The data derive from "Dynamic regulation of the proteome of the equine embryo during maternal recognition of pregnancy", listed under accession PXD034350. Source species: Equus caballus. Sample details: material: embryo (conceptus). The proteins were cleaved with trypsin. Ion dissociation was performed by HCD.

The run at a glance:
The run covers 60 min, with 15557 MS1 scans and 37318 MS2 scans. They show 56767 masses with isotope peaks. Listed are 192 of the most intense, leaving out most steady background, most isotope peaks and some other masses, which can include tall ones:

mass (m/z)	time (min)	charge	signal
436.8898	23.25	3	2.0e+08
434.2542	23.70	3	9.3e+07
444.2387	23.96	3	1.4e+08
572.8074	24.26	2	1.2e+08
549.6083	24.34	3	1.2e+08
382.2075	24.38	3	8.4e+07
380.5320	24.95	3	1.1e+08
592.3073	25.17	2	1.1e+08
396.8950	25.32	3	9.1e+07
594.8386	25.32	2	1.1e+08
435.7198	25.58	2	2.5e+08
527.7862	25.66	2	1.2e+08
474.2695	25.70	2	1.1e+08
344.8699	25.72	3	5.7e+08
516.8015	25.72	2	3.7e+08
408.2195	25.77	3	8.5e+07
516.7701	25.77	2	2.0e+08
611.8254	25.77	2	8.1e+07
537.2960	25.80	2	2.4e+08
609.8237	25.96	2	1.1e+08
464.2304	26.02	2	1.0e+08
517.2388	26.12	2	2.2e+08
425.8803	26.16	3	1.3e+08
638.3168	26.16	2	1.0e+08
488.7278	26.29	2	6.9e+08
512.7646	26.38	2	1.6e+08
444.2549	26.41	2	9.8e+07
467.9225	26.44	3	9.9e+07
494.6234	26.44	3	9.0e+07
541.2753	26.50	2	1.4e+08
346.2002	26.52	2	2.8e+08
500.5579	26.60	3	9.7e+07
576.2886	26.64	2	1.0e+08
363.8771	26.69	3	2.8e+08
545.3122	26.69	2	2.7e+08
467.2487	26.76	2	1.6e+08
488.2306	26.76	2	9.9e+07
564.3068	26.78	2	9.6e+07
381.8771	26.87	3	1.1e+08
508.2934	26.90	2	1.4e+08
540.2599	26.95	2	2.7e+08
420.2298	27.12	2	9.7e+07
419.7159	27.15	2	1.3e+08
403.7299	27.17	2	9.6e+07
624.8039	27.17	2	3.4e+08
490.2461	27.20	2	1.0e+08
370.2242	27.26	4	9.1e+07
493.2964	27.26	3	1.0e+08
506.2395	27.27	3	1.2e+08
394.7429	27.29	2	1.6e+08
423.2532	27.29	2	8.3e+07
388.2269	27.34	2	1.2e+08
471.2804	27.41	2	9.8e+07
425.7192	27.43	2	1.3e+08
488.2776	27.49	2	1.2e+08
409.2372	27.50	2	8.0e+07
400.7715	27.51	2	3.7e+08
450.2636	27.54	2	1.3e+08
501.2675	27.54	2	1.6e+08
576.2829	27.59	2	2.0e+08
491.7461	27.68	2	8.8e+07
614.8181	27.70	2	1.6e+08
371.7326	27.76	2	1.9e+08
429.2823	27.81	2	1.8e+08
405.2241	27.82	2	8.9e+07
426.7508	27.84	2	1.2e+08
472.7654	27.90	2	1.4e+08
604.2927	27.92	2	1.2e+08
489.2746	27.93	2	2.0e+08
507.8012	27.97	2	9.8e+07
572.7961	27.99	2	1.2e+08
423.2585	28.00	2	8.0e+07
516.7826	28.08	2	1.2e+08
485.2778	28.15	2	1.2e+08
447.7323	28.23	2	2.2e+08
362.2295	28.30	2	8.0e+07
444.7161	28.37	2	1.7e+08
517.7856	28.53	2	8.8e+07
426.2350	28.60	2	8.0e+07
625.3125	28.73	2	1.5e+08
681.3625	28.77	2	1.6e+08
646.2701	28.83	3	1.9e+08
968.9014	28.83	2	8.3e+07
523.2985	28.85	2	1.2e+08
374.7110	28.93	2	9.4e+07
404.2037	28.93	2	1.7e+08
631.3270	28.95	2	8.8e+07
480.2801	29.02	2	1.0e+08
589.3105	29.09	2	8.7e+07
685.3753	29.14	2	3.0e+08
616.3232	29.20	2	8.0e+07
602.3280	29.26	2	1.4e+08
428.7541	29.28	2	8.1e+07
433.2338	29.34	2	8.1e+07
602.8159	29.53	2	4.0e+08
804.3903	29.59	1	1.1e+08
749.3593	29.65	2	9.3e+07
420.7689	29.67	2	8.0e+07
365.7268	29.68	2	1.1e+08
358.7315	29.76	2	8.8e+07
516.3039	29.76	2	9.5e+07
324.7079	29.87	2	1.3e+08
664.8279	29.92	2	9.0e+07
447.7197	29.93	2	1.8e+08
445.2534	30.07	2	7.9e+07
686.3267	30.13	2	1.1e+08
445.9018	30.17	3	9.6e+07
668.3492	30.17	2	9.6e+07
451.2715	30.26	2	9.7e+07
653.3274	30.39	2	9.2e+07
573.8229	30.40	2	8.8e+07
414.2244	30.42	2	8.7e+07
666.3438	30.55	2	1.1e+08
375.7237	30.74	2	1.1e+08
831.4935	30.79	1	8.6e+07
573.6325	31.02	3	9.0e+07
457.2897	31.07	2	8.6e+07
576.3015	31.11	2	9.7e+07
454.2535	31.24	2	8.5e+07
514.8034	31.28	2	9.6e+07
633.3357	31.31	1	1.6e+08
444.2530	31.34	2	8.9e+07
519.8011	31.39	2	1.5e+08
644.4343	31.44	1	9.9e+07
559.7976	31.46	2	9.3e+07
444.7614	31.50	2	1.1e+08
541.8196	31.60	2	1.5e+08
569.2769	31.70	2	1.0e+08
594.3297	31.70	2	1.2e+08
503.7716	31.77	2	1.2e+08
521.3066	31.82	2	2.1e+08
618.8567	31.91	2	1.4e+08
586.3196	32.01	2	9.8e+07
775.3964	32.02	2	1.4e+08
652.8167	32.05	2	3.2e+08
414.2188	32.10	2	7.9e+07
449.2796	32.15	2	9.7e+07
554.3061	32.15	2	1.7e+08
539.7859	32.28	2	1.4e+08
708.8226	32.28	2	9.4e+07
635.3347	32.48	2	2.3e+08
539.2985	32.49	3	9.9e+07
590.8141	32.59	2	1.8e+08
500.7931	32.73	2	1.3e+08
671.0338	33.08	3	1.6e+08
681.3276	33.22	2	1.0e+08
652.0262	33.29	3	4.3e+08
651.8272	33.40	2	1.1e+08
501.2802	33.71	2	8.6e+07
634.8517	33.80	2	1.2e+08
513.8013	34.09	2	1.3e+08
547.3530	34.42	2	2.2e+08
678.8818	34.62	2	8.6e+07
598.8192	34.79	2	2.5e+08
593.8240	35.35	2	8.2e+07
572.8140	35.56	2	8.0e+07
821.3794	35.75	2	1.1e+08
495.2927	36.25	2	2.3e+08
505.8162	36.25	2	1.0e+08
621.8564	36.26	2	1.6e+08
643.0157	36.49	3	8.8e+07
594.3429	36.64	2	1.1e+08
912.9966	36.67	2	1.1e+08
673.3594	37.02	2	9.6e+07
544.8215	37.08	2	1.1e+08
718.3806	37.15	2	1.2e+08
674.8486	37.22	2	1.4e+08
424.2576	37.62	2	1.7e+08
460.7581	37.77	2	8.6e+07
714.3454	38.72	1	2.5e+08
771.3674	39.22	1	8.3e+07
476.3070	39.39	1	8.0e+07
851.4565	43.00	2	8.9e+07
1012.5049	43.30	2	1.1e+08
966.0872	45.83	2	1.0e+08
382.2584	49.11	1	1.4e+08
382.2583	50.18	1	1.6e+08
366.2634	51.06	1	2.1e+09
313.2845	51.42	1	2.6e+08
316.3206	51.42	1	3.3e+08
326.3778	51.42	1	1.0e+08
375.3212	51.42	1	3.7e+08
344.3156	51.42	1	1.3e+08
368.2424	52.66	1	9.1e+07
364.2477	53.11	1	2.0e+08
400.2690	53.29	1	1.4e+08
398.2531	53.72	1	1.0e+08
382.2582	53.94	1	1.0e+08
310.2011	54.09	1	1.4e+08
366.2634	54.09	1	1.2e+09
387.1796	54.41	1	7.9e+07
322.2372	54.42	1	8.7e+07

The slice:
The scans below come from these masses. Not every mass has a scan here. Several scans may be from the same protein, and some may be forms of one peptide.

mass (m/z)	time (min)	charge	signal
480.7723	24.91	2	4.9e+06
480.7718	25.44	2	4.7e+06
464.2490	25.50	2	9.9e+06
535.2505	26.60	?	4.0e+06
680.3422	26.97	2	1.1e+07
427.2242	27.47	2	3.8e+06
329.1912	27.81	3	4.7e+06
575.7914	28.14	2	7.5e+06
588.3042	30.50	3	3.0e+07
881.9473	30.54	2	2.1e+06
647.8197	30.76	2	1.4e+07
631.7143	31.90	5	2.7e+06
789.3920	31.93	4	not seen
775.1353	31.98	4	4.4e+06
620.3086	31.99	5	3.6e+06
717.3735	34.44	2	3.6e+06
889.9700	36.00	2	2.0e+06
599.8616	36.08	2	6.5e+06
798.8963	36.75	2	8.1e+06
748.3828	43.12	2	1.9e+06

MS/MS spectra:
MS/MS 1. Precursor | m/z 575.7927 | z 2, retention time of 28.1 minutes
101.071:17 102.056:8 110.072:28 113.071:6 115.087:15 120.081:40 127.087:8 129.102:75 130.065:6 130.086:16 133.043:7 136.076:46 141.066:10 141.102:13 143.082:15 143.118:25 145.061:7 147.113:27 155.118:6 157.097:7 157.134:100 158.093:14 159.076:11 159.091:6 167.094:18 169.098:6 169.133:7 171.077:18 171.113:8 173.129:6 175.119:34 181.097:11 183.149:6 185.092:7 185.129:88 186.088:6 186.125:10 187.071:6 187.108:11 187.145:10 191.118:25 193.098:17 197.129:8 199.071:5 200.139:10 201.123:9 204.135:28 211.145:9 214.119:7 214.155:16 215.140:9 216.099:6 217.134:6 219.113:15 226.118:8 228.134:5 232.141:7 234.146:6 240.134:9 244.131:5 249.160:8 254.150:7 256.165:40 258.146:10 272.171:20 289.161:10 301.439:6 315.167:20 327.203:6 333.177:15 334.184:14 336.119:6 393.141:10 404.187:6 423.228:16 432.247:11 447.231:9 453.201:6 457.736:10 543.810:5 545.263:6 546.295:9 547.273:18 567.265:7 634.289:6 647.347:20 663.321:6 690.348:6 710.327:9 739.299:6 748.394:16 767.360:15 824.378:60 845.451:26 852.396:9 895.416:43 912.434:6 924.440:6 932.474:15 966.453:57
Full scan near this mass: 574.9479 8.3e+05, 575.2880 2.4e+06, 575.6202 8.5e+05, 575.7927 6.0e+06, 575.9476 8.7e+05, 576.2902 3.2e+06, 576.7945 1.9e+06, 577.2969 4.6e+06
Annotated peaks:
y1-H2O	129.102
y1-NH3	130.086
imm(Y)	136.076
y1	147.113
a2	157.134
b2	185.129
int. AGG	186.088
b3	256.165
y2-H2O	315.167
b4	327.203
y2	333.177
int. GYD	336.119
int. GGYD	393.141
y3	432.247
y4	547.273
y6	767.360
y7	824.378
y8	895.416
y9	966.453
Leading candidate: ALAAGGYDVE[Carbamidomethyl]K
Probability: 0.75
Source protein: H1.5 linker histone, cluster member (H1-5, A0A9L0T952), if the peptide is right

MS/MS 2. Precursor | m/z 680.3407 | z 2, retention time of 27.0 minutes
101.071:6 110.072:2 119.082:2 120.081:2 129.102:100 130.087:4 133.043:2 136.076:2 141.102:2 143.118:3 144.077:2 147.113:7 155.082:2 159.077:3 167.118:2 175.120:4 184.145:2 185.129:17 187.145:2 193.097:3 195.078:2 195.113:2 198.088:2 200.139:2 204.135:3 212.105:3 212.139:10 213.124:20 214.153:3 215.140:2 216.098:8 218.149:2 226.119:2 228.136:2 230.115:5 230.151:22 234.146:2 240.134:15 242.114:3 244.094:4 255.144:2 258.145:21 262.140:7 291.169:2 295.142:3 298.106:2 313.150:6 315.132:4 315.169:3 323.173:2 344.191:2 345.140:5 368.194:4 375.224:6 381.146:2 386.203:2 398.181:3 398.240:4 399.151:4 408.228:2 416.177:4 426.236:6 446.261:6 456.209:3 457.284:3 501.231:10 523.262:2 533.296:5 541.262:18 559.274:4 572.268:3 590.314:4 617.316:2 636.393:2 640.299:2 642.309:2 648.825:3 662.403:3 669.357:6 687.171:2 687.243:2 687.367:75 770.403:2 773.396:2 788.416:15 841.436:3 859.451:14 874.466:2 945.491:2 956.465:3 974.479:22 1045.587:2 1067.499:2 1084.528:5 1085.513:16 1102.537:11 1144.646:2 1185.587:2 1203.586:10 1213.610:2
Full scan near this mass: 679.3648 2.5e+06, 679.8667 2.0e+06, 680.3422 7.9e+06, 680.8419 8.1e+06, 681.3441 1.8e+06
Annotated peaks:
imm(Q)	101.071
a1	129.102
y1-NH3	130.087
y1	147.113
int. PG	155.082
int. SA	159.077
int. AL	185.129
int. GSA-H2O	198.088
int. TQ-H2O	212.105
int. GSA	216.098
int. TQ	230.115
a2	230.151
b2-H2O	240.134
int. PGS	242.114
int. QD	244.094
b2	258.145
y2	262.140
int. PGSA	313.150
int. QDA	315.132
y7++	344.191
int. TQD	345.140
b3-H2O	368.194
y3	375.224
b3	386.203
int. TQDA	416.177
int. PGSAL	426.236
y4	446.261
b4	501.231
y5	533.296
int. PGSALD	541.262
b5	572.268
y6	590.314
y7-H2O	669.357
y7	687.367
y8-H2O	770.403
y8	788.416
y9-H2O	841.436
y9	859.451
y10-H2O	956.465
y10	974.479
y11-H2O	1084.528
y11-NH3	1085.513
y11	1102.537
y12	1203.586
Leading candidate: [Carbamidomethyl]-VTQDATPGSALDK
Probability: 0.85
Source protein: Hydroxymethylglutaryl-CoA synthase (HMGCS1, A0A9L0R3B1)

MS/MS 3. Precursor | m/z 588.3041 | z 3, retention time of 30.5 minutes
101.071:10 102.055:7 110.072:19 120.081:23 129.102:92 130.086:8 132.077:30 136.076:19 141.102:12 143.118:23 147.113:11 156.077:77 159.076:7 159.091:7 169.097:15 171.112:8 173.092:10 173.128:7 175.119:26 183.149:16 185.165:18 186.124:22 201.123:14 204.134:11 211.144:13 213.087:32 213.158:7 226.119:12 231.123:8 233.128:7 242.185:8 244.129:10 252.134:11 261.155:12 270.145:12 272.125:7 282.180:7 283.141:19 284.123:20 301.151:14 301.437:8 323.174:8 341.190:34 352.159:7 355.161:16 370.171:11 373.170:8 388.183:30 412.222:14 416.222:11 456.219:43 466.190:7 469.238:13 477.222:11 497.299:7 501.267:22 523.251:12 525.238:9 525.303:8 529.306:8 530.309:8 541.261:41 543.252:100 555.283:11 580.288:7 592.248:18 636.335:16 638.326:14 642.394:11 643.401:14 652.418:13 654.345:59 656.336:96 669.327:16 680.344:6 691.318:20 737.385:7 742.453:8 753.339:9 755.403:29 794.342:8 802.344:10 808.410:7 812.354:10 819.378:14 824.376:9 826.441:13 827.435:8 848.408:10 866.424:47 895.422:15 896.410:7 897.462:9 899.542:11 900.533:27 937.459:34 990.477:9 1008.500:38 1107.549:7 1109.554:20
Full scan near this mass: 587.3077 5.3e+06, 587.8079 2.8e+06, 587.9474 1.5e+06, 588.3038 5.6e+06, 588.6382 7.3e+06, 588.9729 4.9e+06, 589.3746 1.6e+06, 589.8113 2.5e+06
Annotated peaks: no assignments
Leading candidate: no confident match

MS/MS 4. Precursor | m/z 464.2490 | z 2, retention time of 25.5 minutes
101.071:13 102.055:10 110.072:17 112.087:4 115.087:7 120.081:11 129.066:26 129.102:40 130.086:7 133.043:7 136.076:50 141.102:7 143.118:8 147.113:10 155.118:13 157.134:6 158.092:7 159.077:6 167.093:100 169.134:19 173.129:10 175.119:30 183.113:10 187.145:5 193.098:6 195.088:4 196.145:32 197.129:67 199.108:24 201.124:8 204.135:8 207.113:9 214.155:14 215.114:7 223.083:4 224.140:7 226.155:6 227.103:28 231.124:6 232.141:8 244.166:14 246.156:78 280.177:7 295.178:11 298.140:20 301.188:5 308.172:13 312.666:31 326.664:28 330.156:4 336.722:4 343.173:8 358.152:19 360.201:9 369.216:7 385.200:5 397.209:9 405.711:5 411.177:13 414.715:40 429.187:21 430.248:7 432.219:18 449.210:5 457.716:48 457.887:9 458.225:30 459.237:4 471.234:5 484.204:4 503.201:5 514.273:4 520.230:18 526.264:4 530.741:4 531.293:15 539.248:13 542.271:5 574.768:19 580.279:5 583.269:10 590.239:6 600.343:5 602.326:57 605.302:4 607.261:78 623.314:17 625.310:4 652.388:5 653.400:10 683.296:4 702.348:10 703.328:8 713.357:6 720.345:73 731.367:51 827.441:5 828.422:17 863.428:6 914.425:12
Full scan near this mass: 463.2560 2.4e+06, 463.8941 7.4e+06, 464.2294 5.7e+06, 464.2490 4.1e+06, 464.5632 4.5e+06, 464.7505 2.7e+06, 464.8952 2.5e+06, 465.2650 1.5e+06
Annotated peaks:
imm(E)	102.055
imm(R-NH3)	112.087
y1-NH3	158.092
a2	169.134
y1	175.119
b2	197.129
y2	246.156
int. PEA	298.140
y3-H2O	343.173
a4	369.216
b4	397.209
y8-H2O++	405.711
y8++	414.715
y4	432.219
y5	531.293
int. PEAVAD	583.269
y6	602.326
y7-H2O	713.357
y7	731.367
y8	828.422
Leading candidate: VPEAVADAR
Probability: 0.99
Source protein: Adrenal ferredoxin (A0A9L0TBA0)

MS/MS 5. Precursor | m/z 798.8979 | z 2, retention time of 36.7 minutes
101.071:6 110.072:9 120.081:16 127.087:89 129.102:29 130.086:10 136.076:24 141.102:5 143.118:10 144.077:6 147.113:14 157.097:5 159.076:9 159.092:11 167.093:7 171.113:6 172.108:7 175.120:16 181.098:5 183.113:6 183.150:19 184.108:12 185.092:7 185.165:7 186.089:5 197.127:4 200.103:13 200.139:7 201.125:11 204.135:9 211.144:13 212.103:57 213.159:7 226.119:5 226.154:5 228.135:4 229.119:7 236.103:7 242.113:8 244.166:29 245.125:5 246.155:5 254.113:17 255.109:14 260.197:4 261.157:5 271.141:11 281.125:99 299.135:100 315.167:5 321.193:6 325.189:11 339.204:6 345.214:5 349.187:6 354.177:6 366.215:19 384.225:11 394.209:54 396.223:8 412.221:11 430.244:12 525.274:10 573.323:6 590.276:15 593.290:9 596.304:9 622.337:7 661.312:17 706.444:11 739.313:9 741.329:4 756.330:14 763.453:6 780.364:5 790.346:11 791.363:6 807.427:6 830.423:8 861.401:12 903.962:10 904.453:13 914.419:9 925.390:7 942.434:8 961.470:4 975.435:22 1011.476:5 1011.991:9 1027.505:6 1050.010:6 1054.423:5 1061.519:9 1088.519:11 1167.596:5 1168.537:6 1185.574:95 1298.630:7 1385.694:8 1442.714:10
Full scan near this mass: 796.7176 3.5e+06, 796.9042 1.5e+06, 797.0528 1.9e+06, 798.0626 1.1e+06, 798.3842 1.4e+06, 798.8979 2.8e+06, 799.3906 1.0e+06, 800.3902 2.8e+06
Annotated peaks:
a1	127.087
y1-H2O	129.102
y1-NH3	130.086
y1	147.113
imm(W)	159.092
int. SL-H2O	183.113
int. LP-CO	183.150
a2	184.108
int. NA	186.089
int. LN-CO	200.139
int. SL	201.125
int. LP	211.144
b2	212.103
y2-H2O	226.154
int. LN	228.135
y2	244.166
a3	271.141
b3-H2O	281.125
b3	299.135
int. PLN	325.189
a4	384.225
b4-H2O	394.209
int. PLNA	396.223
b4	412.221
y3	430.244
y4	590.276
y10++	593.290
int. PLNAEA	596.304
y5	661.312
y7	861.401
y8	975.435
y9	1088.519
y10-NH3	1168.537
y10	1185.574
y12	1385.694
y13	1442.714
Leading candidate: [Carbamidomethyl]-PGSLPLNAEAC[Carbamidomethyl]WPK
Probability: 0.85
Source protein: Hydroxymethylglutaryl-CoA synthase (HMGCS1, A0A9L0R3B1)

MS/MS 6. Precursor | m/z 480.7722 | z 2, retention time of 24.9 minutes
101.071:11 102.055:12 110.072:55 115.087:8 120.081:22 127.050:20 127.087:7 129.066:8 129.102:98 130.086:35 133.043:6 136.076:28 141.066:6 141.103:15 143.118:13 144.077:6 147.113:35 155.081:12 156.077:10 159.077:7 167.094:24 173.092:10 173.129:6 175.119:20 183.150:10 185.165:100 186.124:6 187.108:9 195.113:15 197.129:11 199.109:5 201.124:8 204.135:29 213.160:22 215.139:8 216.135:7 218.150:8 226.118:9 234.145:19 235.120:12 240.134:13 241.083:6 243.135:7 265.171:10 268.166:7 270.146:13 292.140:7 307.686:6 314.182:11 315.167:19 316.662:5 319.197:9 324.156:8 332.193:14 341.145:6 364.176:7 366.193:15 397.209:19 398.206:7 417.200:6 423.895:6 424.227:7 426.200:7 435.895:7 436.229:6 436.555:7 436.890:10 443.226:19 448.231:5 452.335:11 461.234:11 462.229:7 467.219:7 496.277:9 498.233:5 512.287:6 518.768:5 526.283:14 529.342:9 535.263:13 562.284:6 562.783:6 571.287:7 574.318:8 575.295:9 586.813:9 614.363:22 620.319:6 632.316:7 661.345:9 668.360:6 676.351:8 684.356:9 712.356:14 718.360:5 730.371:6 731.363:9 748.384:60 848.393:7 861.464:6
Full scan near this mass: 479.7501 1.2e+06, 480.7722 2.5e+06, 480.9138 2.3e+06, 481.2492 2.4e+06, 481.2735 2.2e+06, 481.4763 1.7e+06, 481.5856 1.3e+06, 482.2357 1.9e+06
Annotated peaks:
imm(Q)	101.071
imm(E)	102.055
a2	185.165
y1-H2O	186.124
y1-NH3	187.108
y1	204.135
b2	213.160
y2-H2O	314.182
y2-NH3	315.167
y2	332.193
int. SSIE	417.200
y3-H2O	443.226
y3	461.234
y4	574.318
y5	661.345
y6-H2O	730.371
y6-NH3	731.363
y6	748.384
y7	861.464
Leading candidate: VLSSIEQK[Carbamidomethyl]
Probability: 0.40
Source protein: Tyrosine 3-monooxygenase/tryptophan 5-monooxygenase activation protein gamma (YWHAG, F6ZFH9), if the peptide is right

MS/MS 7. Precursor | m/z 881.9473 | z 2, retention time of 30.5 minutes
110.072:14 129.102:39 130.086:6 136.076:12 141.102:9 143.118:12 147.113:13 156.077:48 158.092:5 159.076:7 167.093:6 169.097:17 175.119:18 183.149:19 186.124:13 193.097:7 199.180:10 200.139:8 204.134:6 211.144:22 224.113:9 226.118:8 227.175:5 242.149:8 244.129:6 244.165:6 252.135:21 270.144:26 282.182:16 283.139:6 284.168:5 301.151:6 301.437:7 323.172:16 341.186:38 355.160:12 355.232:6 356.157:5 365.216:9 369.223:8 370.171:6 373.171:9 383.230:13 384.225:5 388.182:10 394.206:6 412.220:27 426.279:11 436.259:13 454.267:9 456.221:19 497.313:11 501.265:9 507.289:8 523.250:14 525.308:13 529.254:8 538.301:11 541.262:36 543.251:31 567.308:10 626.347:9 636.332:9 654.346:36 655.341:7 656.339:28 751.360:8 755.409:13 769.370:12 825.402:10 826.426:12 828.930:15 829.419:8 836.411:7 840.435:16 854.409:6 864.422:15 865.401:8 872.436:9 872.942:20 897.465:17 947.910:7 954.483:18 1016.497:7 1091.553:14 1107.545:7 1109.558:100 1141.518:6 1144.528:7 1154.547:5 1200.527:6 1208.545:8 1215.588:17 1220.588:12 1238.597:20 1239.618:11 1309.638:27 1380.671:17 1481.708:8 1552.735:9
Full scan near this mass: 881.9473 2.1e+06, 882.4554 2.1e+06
Annotated peaks:
imm(H)	110.072
int. PA-CO	141.102
y1	156.077
int. PA	169.097
a2	183.149
int. GK	186.124
b2	211.144
int. ATA-H2O	226.118
int. AAV	242.149
int. ATA	244.129
int. PAT-H2O	252.135
int. PAT	270.144
b3	282.182
y2	284.168
int. N[Deamidated]GK	301.151
int. PDAA	355.160
a4	355.232
b4-H2O	365.216
int. TAAE	373.171
b4	383.230
int. SN[Deamidated]GK	388.182
int. PATAA	412.220
b5-H2O	436.259
b5	454.267
y4	456.221
b6-H2O	507.289
b6	525.308
int. PATAAE	541.262
y5	543.251
a7	626.347
b7-H2O	636.332
b7	654.346
y6	656.339
y7	755.409
y17++	825.402
y8	826.426
precursor-H2O++	872.942
y9	897.465
y11-H2O	1091.553
y11	1109.558
y12-H2O	1220.588
y12	1238.597
y13	1309.638
y14	1380.671
y15	1481.708
y16	1552.735
Leading candidate: LPATAAEPDAAVLSN[Deamidated]GKH
Probability: 0.99
Source protein: Hydroxymethylglutaryl-CoA synthase (HMGCS1, A0A9L0R3B1)

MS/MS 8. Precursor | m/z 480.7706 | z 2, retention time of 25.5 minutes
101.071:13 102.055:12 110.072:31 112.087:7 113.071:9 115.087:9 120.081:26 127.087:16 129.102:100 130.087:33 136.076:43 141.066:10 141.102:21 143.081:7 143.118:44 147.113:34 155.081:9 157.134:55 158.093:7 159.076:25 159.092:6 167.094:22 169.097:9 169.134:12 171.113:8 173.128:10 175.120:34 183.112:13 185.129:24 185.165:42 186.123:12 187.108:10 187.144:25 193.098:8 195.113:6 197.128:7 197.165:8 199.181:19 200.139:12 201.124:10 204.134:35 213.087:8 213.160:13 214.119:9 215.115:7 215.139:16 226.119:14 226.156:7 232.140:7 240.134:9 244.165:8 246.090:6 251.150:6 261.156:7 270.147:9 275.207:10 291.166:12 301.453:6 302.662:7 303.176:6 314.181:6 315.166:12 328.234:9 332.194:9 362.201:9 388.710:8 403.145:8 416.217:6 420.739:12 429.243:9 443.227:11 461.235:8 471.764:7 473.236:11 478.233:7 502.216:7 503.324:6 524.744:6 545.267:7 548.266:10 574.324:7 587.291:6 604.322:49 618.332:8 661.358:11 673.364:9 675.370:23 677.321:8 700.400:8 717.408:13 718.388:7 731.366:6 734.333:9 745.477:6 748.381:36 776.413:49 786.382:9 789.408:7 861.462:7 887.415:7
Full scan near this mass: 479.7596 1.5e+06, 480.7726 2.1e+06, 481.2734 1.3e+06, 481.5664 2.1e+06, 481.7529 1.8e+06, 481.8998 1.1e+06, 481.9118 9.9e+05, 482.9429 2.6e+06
Annotated peaks: no assignments
Leading candidate: unassigned

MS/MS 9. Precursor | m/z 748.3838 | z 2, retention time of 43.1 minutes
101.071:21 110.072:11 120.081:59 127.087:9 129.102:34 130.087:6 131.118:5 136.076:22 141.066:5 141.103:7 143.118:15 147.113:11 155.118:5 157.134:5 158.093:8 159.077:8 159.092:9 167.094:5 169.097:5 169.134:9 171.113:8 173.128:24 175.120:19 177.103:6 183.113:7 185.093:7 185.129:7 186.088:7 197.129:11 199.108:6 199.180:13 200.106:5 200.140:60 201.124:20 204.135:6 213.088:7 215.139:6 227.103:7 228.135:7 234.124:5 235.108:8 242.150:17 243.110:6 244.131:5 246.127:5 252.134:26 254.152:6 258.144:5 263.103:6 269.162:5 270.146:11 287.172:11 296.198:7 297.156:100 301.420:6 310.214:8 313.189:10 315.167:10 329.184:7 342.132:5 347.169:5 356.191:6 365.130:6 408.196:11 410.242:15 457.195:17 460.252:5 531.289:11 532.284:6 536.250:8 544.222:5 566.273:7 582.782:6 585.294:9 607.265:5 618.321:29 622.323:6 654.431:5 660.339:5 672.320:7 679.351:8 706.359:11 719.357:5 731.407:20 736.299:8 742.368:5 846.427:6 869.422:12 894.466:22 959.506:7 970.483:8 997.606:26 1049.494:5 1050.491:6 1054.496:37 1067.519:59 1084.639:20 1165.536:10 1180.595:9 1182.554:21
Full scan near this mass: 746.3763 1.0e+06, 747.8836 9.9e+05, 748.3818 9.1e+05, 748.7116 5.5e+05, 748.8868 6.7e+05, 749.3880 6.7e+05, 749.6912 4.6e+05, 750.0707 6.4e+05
Annotated peaks:
imm(Q)	101.071
imm(Y)	136.076
y1-NH3	158.093
a2	173.128
y1	175.120
b2-H2O	183.113
b2	201.124
b3-H2O	296.198
int. SIQ	329.184
y2	347.169
y3	460.252
y4	531.289
y9-H2O++	582.782
y5	618.321
y6	731.407
y7	894.466
y8	1054.496
y9-NH3	1165.536
y9	1182.554
Leading candidate: LSIQC[Carbamidomethyl]YLSALD[Carbamidomethyl]R
Probability: 0.90
Source protein: Hydroxymethylglutaryl-CoA synthase (HMGCS1, A0A9L0R3B1)

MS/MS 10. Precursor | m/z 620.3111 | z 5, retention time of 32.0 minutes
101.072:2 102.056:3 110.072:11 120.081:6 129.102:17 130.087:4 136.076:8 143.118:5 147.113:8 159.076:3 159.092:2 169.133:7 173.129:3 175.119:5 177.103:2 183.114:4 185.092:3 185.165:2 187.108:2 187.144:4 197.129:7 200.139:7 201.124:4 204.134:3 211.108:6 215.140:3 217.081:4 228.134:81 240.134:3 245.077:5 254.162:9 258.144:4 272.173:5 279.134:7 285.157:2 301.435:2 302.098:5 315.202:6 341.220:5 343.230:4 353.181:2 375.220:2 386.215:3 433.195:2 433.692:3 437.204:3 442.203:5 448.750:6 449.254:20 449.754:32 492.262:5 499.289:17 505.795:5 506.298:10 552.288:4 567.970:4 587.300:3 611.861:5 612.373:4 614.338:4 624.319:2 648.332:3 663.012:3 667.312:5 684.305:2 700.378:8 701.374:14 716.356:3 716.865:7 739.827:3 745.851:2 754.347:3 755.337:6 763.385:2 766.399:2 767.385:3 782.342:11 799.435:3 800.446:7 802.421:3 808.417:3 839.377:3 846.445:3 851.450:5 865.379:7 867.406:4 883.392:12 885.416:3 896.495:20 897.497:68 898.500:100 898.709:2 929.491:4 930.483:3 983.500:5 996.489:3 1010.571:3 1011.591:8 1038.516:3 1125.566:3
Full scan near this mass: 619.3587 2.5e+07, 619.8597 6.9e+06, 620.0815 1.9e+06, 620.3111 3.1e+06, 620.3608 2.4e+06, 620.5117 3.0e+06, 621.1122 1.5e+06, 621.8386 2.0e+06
Annotated peaks:
imm(E)	102.056
imm(H)	110.072
y1-H2O	129.102
y1-NH3	130.087
y1	147.113
y2-H2O	200.139
y2-NH3	201.124
b2	254.162
y3	315.202
y7++	375.220
b8-H2O++	433.195
b8-NH3++	433.692
b8++	442.203
y5	499.289
b5	552.288
y17+++	567.970
y6	612.373
y13++	648.332
y20+++	663.012
b6	667.312
y14++	716.865
a7	754.347
y15++	766.399
b7	782.342
y17++	851.450
b8-H2O	865.379
b8	883.392
y19++	929.491
b9	996.489
Leading candidate: RPSPNDDTLDEGVGLVHSSTAAEHIPSPAK
Probability: 0.99
Source protein: Hydroxymethylglutaryl-CoA synthase (HMGCS1, A0A9L0R3B1)

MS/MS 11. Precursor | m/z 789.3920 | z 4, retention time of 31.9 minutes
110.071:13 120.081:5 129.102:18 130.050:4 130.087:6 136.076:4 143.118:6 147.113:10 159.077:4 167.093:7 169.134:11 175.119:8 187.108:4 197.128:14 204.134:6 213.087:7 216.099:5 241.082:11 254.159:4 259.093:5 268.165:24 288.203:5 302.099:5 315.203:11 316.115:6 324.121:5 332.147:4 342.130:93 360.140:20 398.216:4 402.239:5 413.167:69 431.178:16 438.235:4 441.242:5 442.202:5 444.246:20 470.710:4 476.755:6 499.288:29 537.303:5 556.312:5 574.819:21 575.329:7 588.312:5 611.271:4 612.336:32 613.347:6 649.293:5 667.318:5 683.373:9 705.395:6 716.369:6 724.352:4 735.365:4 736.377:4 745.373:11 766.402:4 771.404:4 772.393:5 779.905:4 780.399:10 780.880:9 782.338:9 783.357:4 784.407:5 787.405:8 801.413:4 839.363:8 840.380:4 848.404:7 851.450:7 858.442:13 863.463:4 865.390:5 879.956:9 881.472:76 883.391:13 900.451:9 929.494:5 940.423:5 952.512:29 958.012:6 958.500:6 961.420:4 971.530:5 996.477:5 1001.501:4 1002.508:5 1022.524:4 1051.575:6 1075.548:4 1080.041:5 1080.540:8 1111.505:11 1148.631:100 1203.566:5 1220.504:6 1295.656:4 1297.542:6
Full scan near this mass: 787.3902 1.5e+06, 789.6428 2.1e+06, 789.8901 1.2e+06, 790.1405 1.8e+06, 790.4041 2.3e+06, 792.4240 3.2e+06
Against scan 10, this peptide measures about 57.02 Da heavier. Shared peaks include scan 10's b6, b7, b8, b8++, b9, y1, y3 and y5. Moved by the same mass, divided by the ion's charge: that scan's y14++ to 745.373, y17++ to 879.956, y19++ to 958.012.
Annotated peaks:
imm(H)	110.071
y1-H2O	129.102
y1-NH3	130.087
y1	147.113
b2	254.159
y3	315.203
y4	402.239
b8++	442.202
y5	499.288
b12++	649.293
b6	667.318
y14-H2O++	736.377
y14++	745.373
b7	782.338
b24+++	848.404
y16++	851.450
b8-H2O	865.390
y17++	879.956
b8	883.391
y18++	929.494
y19++	958.012
b9	996.477
y20++	1022.524
y21++	1080.041
y21++ 13C	1080.540
b10	1111.505
b23++	1203.566
y13	1295.656
Leading candidate: RPSPNDDTLDEGVGLVH[Carbamidomethyl]SSTAAEHIPSPAK
Probability: 0.60
Runners-up: RPSPNDDTLDEGVGLVHSSTAAE[Carbamidomethyl]HIPSPAK, probability 0.05
Too few site-determining ions to place the modification firmly.
Source protein: Hydroxymethylglutaryl-CoA synthase (HMGCS1, A0A9L0R3B1), if the peptide is right

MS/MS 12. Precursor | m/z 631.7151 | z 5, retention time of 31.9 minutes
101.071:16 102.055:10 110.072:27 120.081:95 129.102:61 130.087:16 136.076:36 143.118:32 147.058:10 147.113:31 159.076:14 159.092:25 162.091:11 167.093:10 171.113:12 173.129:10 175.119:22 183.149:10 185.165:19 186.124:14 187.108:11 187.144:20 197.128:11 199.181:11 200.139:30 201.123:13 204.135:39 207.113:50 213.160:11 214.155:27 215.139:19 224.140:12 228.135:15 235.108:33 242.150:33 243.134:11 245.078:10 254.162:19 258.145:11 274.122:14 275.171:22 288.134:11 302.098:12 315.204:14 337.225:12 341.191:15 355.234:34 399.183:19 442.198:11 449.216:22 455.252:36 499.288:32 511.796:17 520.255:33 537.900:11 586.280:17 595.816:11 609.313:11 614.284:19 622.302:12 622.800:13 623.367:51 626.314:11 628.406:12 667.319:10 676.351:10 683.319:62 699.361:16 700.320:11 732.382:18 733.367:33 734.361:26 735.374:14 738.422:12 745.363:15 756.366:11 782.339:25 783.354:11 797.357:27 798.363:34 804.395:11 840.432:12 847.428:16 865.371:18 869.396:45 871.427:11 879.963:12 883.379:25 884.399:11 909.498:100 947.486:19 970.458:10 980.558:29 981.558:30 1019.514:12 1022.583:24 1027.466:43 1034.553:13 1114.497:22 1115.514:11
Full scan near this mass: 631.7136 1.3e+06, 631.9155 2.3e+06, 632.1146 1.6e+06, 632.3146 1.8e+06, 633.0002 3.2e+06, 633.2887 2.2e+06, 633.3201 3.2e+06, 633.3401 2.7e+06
Annotated peaks:
imm(E)	102.055
imm(H)	110.072
y1-H2O	129.102
y1-NH3	130.087
y1	147.113
y2-H2O	200.139
y2-NH3	201.123
b2	254.162
y3	315.204
b3	341.191
b8++	442.198
y5	499.288
b6	667.319
y14++	745.363
b7	782.339
b8-H2O	865.371
y17++	879.963
b8	883.379
Leading candidate: RPSPNDDTLDEGVGLVHSSTAAEH[Carbamidomethyl]IPSPAK
Probability: 0.15
Runners-up: RPSPNDDTLDEGVGLVH[Carbamidomethyl]SSTAAEHIPSPAK, probability 0.10; RPSPNDDTLDEGVGLVHSSTAAE[Carbamidomethyl]HIPSPAK, probability 0.10
Too few site-determining ions to place the modification firmly.
Source protein: Hydroxymethylglutaryl-CoA synthase (HMGCS1, A0A9L0R3B1), if the peptide is right

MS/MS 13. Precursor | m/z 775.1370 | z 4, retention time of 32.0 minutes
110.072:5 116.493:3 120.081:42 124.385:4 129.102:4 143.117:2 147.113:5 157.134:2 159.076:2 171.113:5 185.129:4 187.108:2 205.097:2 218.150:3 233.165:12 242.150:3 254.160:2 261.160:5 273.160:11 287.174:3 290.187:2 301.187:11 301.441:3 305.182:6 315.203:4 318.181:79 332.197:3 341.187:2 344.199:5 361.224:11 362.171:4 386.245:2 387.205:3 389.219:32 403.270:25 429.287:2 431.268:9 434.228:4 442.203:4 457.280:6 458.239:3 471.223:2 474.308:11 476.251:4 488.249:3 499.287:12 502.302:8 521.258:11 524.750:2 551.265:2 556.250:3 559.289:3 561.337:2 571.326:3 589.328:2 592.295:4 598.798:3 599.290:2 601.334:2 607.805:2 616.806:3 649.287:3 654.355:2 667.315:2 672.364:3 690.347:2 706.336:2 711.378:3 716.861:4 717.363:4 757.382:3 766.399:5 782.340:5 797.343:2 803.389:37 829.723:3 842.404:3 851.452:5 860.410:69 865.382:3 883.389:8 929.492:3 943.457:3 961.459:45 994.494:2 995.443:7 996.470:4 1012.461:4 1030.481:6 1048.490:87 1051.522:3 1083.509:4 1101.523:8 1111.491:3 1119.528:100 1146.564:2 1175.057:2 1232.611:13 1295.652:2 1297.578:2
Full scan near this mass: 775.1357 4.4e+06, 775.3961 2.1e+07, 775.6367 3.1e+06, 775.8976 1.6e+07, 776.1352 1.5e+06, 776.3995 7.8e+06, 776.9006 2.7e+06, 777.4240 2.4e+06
Same neutral mass as scan 10, in a different charge state and at about the same time. The peaks in common include scan 10's b9, y1, y3, y5, y14++, y15++, y17++ and y19++.
Annotated peaks:
imm(H)	110.072
y1-H2O	129.102
y1	147.113
y2	218.150
b2	254.160
y3	315.203
b3	341.187
b8++	442.203
y5	499.287
b10++	556.250
b12++	649.287
b6	667.315
y14++	716.861
y14++ 13C	717.363
y15-H2O++	757.382
y15++	766.399
b7	782.340
y17++	851.452
b8-H2O	865.382
b8	883.389
y19++	929.492
b9	996.470
b20-H2O++	1030.481
y21++	1051.522
a10	1083.509
b22-H2O++	1101.523
b10	1111.491
b23++	1175.057
y13	1295.652
b12	1297.578
Leading candidate: RPSPNDDTLDEGVGLVHSSTAAEHIPSPAK
Probability: 0.90
Source protein: Hydroxymethylglutaryl-CoA synthase (HMGCS1, A0A9L0R3B1)
Probable second peptide in the scan: LGFIASTGPNASESAK, charge 2, m/z 775.40; its peaks: b2 171.113, y3 305.182, b3 318.181, b4 431.268, b5 502.302, y5 521.258, y6 592.295, y7 706.336, y8 803.389, y9 860.410, y10 961.459, y11 1048.490, y12 1119.528, y13 1232.611

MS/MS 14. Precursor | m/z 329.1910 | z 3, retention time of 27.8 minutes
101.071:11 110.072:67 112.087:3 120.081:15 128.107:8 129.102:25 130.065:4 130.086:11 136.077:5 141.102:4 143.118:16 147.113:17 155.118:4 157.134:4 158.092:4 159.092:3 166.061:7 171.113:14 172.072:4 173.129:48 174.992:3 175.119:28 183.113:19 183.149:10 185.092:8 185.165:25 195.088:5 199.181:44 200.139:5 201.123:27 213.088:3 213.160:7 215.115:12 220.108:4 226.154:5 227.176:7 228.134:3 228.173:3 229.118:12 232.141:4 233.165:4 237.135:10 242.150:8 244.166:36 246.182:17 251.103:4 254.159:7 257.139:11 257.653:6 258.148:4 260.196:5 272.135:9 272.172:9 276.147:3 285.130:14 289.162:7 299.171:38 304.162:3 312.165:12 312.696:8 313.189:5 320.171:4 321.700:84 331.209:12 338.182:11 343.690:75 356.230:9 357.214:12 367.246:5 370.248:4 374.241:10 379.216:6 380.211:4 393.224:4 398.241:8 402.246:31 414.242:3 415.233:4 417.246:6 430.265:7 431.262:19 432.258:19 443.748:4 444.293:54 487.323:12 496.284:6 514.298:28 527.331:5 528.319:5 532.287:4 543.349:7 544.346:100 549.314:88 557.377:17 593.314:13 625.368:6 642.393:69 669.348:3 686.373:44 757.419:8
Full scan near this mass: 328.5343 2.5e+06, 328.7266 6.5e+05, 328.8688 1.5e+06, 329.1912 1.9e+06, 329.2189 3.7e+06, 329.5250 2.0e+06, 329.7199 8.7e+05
Annotated peaks:
imm(H)	110.072
imm(R-NH3)	112.087
imm(F)	120.081
y1-NH3	158.092
a2	173.129
y1	175.119
b2-H2O	183.113
b2	201.123
y2-NH3	272.135
y2	289.162
int. TVH-H2O	320.171
int. TVH	338.182
y5++	343.690
y6++	393.224
y3	402.246
y7++	443.748
y4-NH3	532.287
y4	549.314
y5-NH3	669.348
y5	686.373
Leading candidate: VTVHFINR
Probability: 0.99
Source protein: Adrenal ferredoxin (A0A9L0TBA0)

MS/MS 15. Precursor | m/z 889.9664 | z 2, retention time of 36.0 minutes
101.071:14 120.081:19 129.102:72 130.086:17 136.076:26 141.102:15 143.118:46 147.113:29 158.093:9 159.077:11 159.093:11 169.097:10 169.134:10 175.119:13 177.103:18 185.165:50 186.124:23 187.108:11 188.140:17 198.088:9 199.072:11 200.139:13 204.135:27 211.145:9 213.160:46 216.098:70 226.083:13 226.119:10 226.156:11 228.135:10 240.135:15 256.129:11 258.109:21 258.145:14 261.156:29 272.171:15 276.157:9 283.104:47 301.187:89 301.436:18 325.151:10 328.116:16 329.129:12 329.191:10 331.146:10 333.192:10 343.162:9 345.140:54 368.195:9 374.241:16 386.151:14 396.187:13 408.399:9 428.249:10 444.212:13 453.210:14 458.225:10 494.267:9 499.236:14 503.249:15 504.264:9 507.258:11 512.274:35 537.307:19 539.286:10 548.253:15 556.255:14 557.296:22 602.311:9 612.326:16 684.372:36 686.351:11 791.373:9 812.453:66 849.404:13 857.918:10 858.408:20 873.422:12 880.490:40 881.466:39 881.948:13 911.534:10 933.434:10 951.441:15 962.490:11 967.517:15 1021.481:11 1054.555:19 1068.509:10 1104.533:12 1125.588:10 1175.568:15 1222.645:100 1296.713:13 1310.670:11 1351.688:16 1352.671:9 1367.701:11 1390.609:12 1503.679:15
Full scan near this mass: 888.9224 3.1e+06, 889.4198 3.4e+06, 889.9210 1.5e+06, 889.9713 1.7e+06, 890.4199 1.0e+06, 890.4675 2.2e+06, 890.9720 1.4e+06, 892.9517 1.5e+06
Annotated peaks:
imm(Q)	101.071
imm(F)	120.081
y1-H2O	129.102
y1-NH3	130.086
imm(Y)	136.076
y1	147.113
a2	185.165
b2	213.160
int. PAS	256.129
y2	261.156
int. PASS	343.162
int. SQE	345.140
y3	374.241
b4	428.249
int. VSQE	444.212
int. PVFY	507.258
y4	537.307
b5-H2O	539.286
b5	557.296
y5	684.372
y7	880.490
precursor-NH3++	881.466
y8	967.517
y9	1054.555
y10	1125.588
y11	1222.645
y12	1351.688
Leading candidate: IVSQEPASSPVFYLNK
Probability: 0.99
Source protein: Desmoglein 2 (DSG2, A0A3Q2ICB7)

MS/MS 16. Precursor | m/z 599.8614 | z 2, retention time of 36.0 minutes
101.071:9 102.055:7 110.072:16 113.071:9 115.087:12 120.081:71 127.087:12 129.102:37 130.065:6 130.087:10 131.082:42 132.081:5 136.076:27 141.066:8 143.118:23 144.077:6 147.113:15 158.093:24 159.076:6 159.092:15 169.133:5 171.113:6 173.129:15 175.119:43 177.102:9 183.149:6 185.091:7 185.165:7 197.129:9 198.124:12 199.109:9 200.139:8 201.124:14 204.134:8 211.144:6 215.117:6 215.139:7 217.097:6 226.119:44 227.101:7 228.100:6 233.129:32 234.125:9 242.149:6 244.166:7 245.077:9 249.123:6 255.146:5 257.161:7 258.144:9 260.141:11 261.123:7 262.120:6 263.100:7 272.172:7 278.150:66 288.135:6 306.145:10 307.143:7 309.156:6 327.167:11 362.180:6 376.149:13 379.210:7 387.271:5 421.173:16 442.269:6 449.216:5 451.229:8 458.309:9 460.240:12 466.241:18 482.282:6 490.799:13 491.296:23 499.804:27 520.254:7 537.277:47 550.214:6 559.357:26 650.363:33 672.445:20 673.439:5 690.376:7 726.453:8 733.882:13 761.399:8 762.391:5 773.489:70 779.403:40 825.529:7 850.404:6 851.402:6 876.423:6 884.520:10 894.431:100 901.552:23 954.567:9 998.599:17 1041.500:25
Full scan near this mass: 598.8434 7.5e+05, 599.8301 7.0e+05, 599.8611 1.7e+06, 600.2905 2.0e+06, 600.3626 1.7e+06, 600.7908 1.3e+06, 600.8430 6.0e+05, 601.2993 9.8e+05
Annotated peaks:
imm(Q)	101.071
y1-NH3	158.093
a2	173.129
y1	175.119
b2	201.124
y2-NH3	257.161
int. PQT-H2O	309.156
int. PQT	327.167
y3	387.271
y8-H2O++	442.269
y4	458.309
y9-H2O++	490.799
y9-NH3++	491.296
y9++	499.804
y5	559.357
y6	672.445
y7	773.489
y8-NH3	884.520
y8	901.552
y9	998.599
Leading candidate: LSPQTLTAIVR
Probability: 0.99
Source protein: Grancalcin (GCA, F7BK61)

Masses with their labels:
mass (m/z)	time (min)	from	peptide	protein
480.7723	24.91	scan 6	VLSSIEQK[Carbamidomethyl] (only a guess)	YWHAG, if the peptide is right
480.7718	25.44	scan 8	unlabelled	-
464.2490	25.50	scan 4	VPEAVADAR	Adrenal ferredoxin (A0A9L0TBA0)
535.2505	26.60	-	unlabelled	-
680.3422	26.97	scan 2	[Carbamidomethyl]-VTQDATPGSALDK	HMGCS1
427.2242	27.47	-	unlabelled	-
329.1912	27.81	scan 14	VTVHFINR	Adrenal ferredoxin (A0A9L0TBA0)
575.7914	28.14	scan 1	ALAAGGYDVE[Carbamidomethyl]K (uncertain)	H1-5, if the peptide is right
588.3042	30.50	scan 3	unlabelled	-
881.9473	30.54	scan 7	LPATAAEPDAAVLSN[Deamidated]GKH	HMGCS1
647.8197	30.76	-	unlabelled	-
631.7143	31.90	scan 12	RPSPNDDTLDEGVGLVHSSTAAEH[Carbamidomethyl]IPSPAK (only a guess)	HMGCS1, if the peptide is right
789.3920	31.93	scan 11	RPSPNDDTLDEGVGLVH[Carbamidomethyl]SSTAAEHIPSPAK (uncertain)	HMGCS1, if the peptide is right
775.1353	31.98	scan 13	RPSPNDDTLDEGVGLVHSSTAAEHIPSPAK	HMGCS1
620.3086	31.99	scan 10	RPSPNDDTLDEGVGLVHSSTAAEHIPSPAK	HMGCS1
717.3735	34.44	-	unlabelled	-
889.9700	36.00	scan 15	IVSQEPASSPVFYLNK	DSG2
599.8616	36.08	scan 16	LSPQTLTAIVR	GCA
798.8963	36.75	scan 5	[Carbamidomethyl]-PGSLPLNAEAC[Carbamidomethyl]WPK	HMGCS1
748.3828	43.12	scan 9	LSIQC[Carbamidomethyl]YLSALD[Carbamidomethyl]R	HMGCS1

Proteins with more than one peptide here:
- Scans 2, 5, 7, 9, 10 and 13: 5 peptides of Hydroxymethylglutaryl-CoA synthase (HMGCS1, A0A9L0R3B1). These scans cover residues 48-61, 266-277, 434-446, 515-544 and 549-566 of its 566 residues. Scans 11 and 12 may belong here too.
- Scans 4 and 14: 2 peptides of Adrenal ferredoxin (A0A9L0TBA0). These scans cover residues 210-217 and 310-318 of its 327 residues.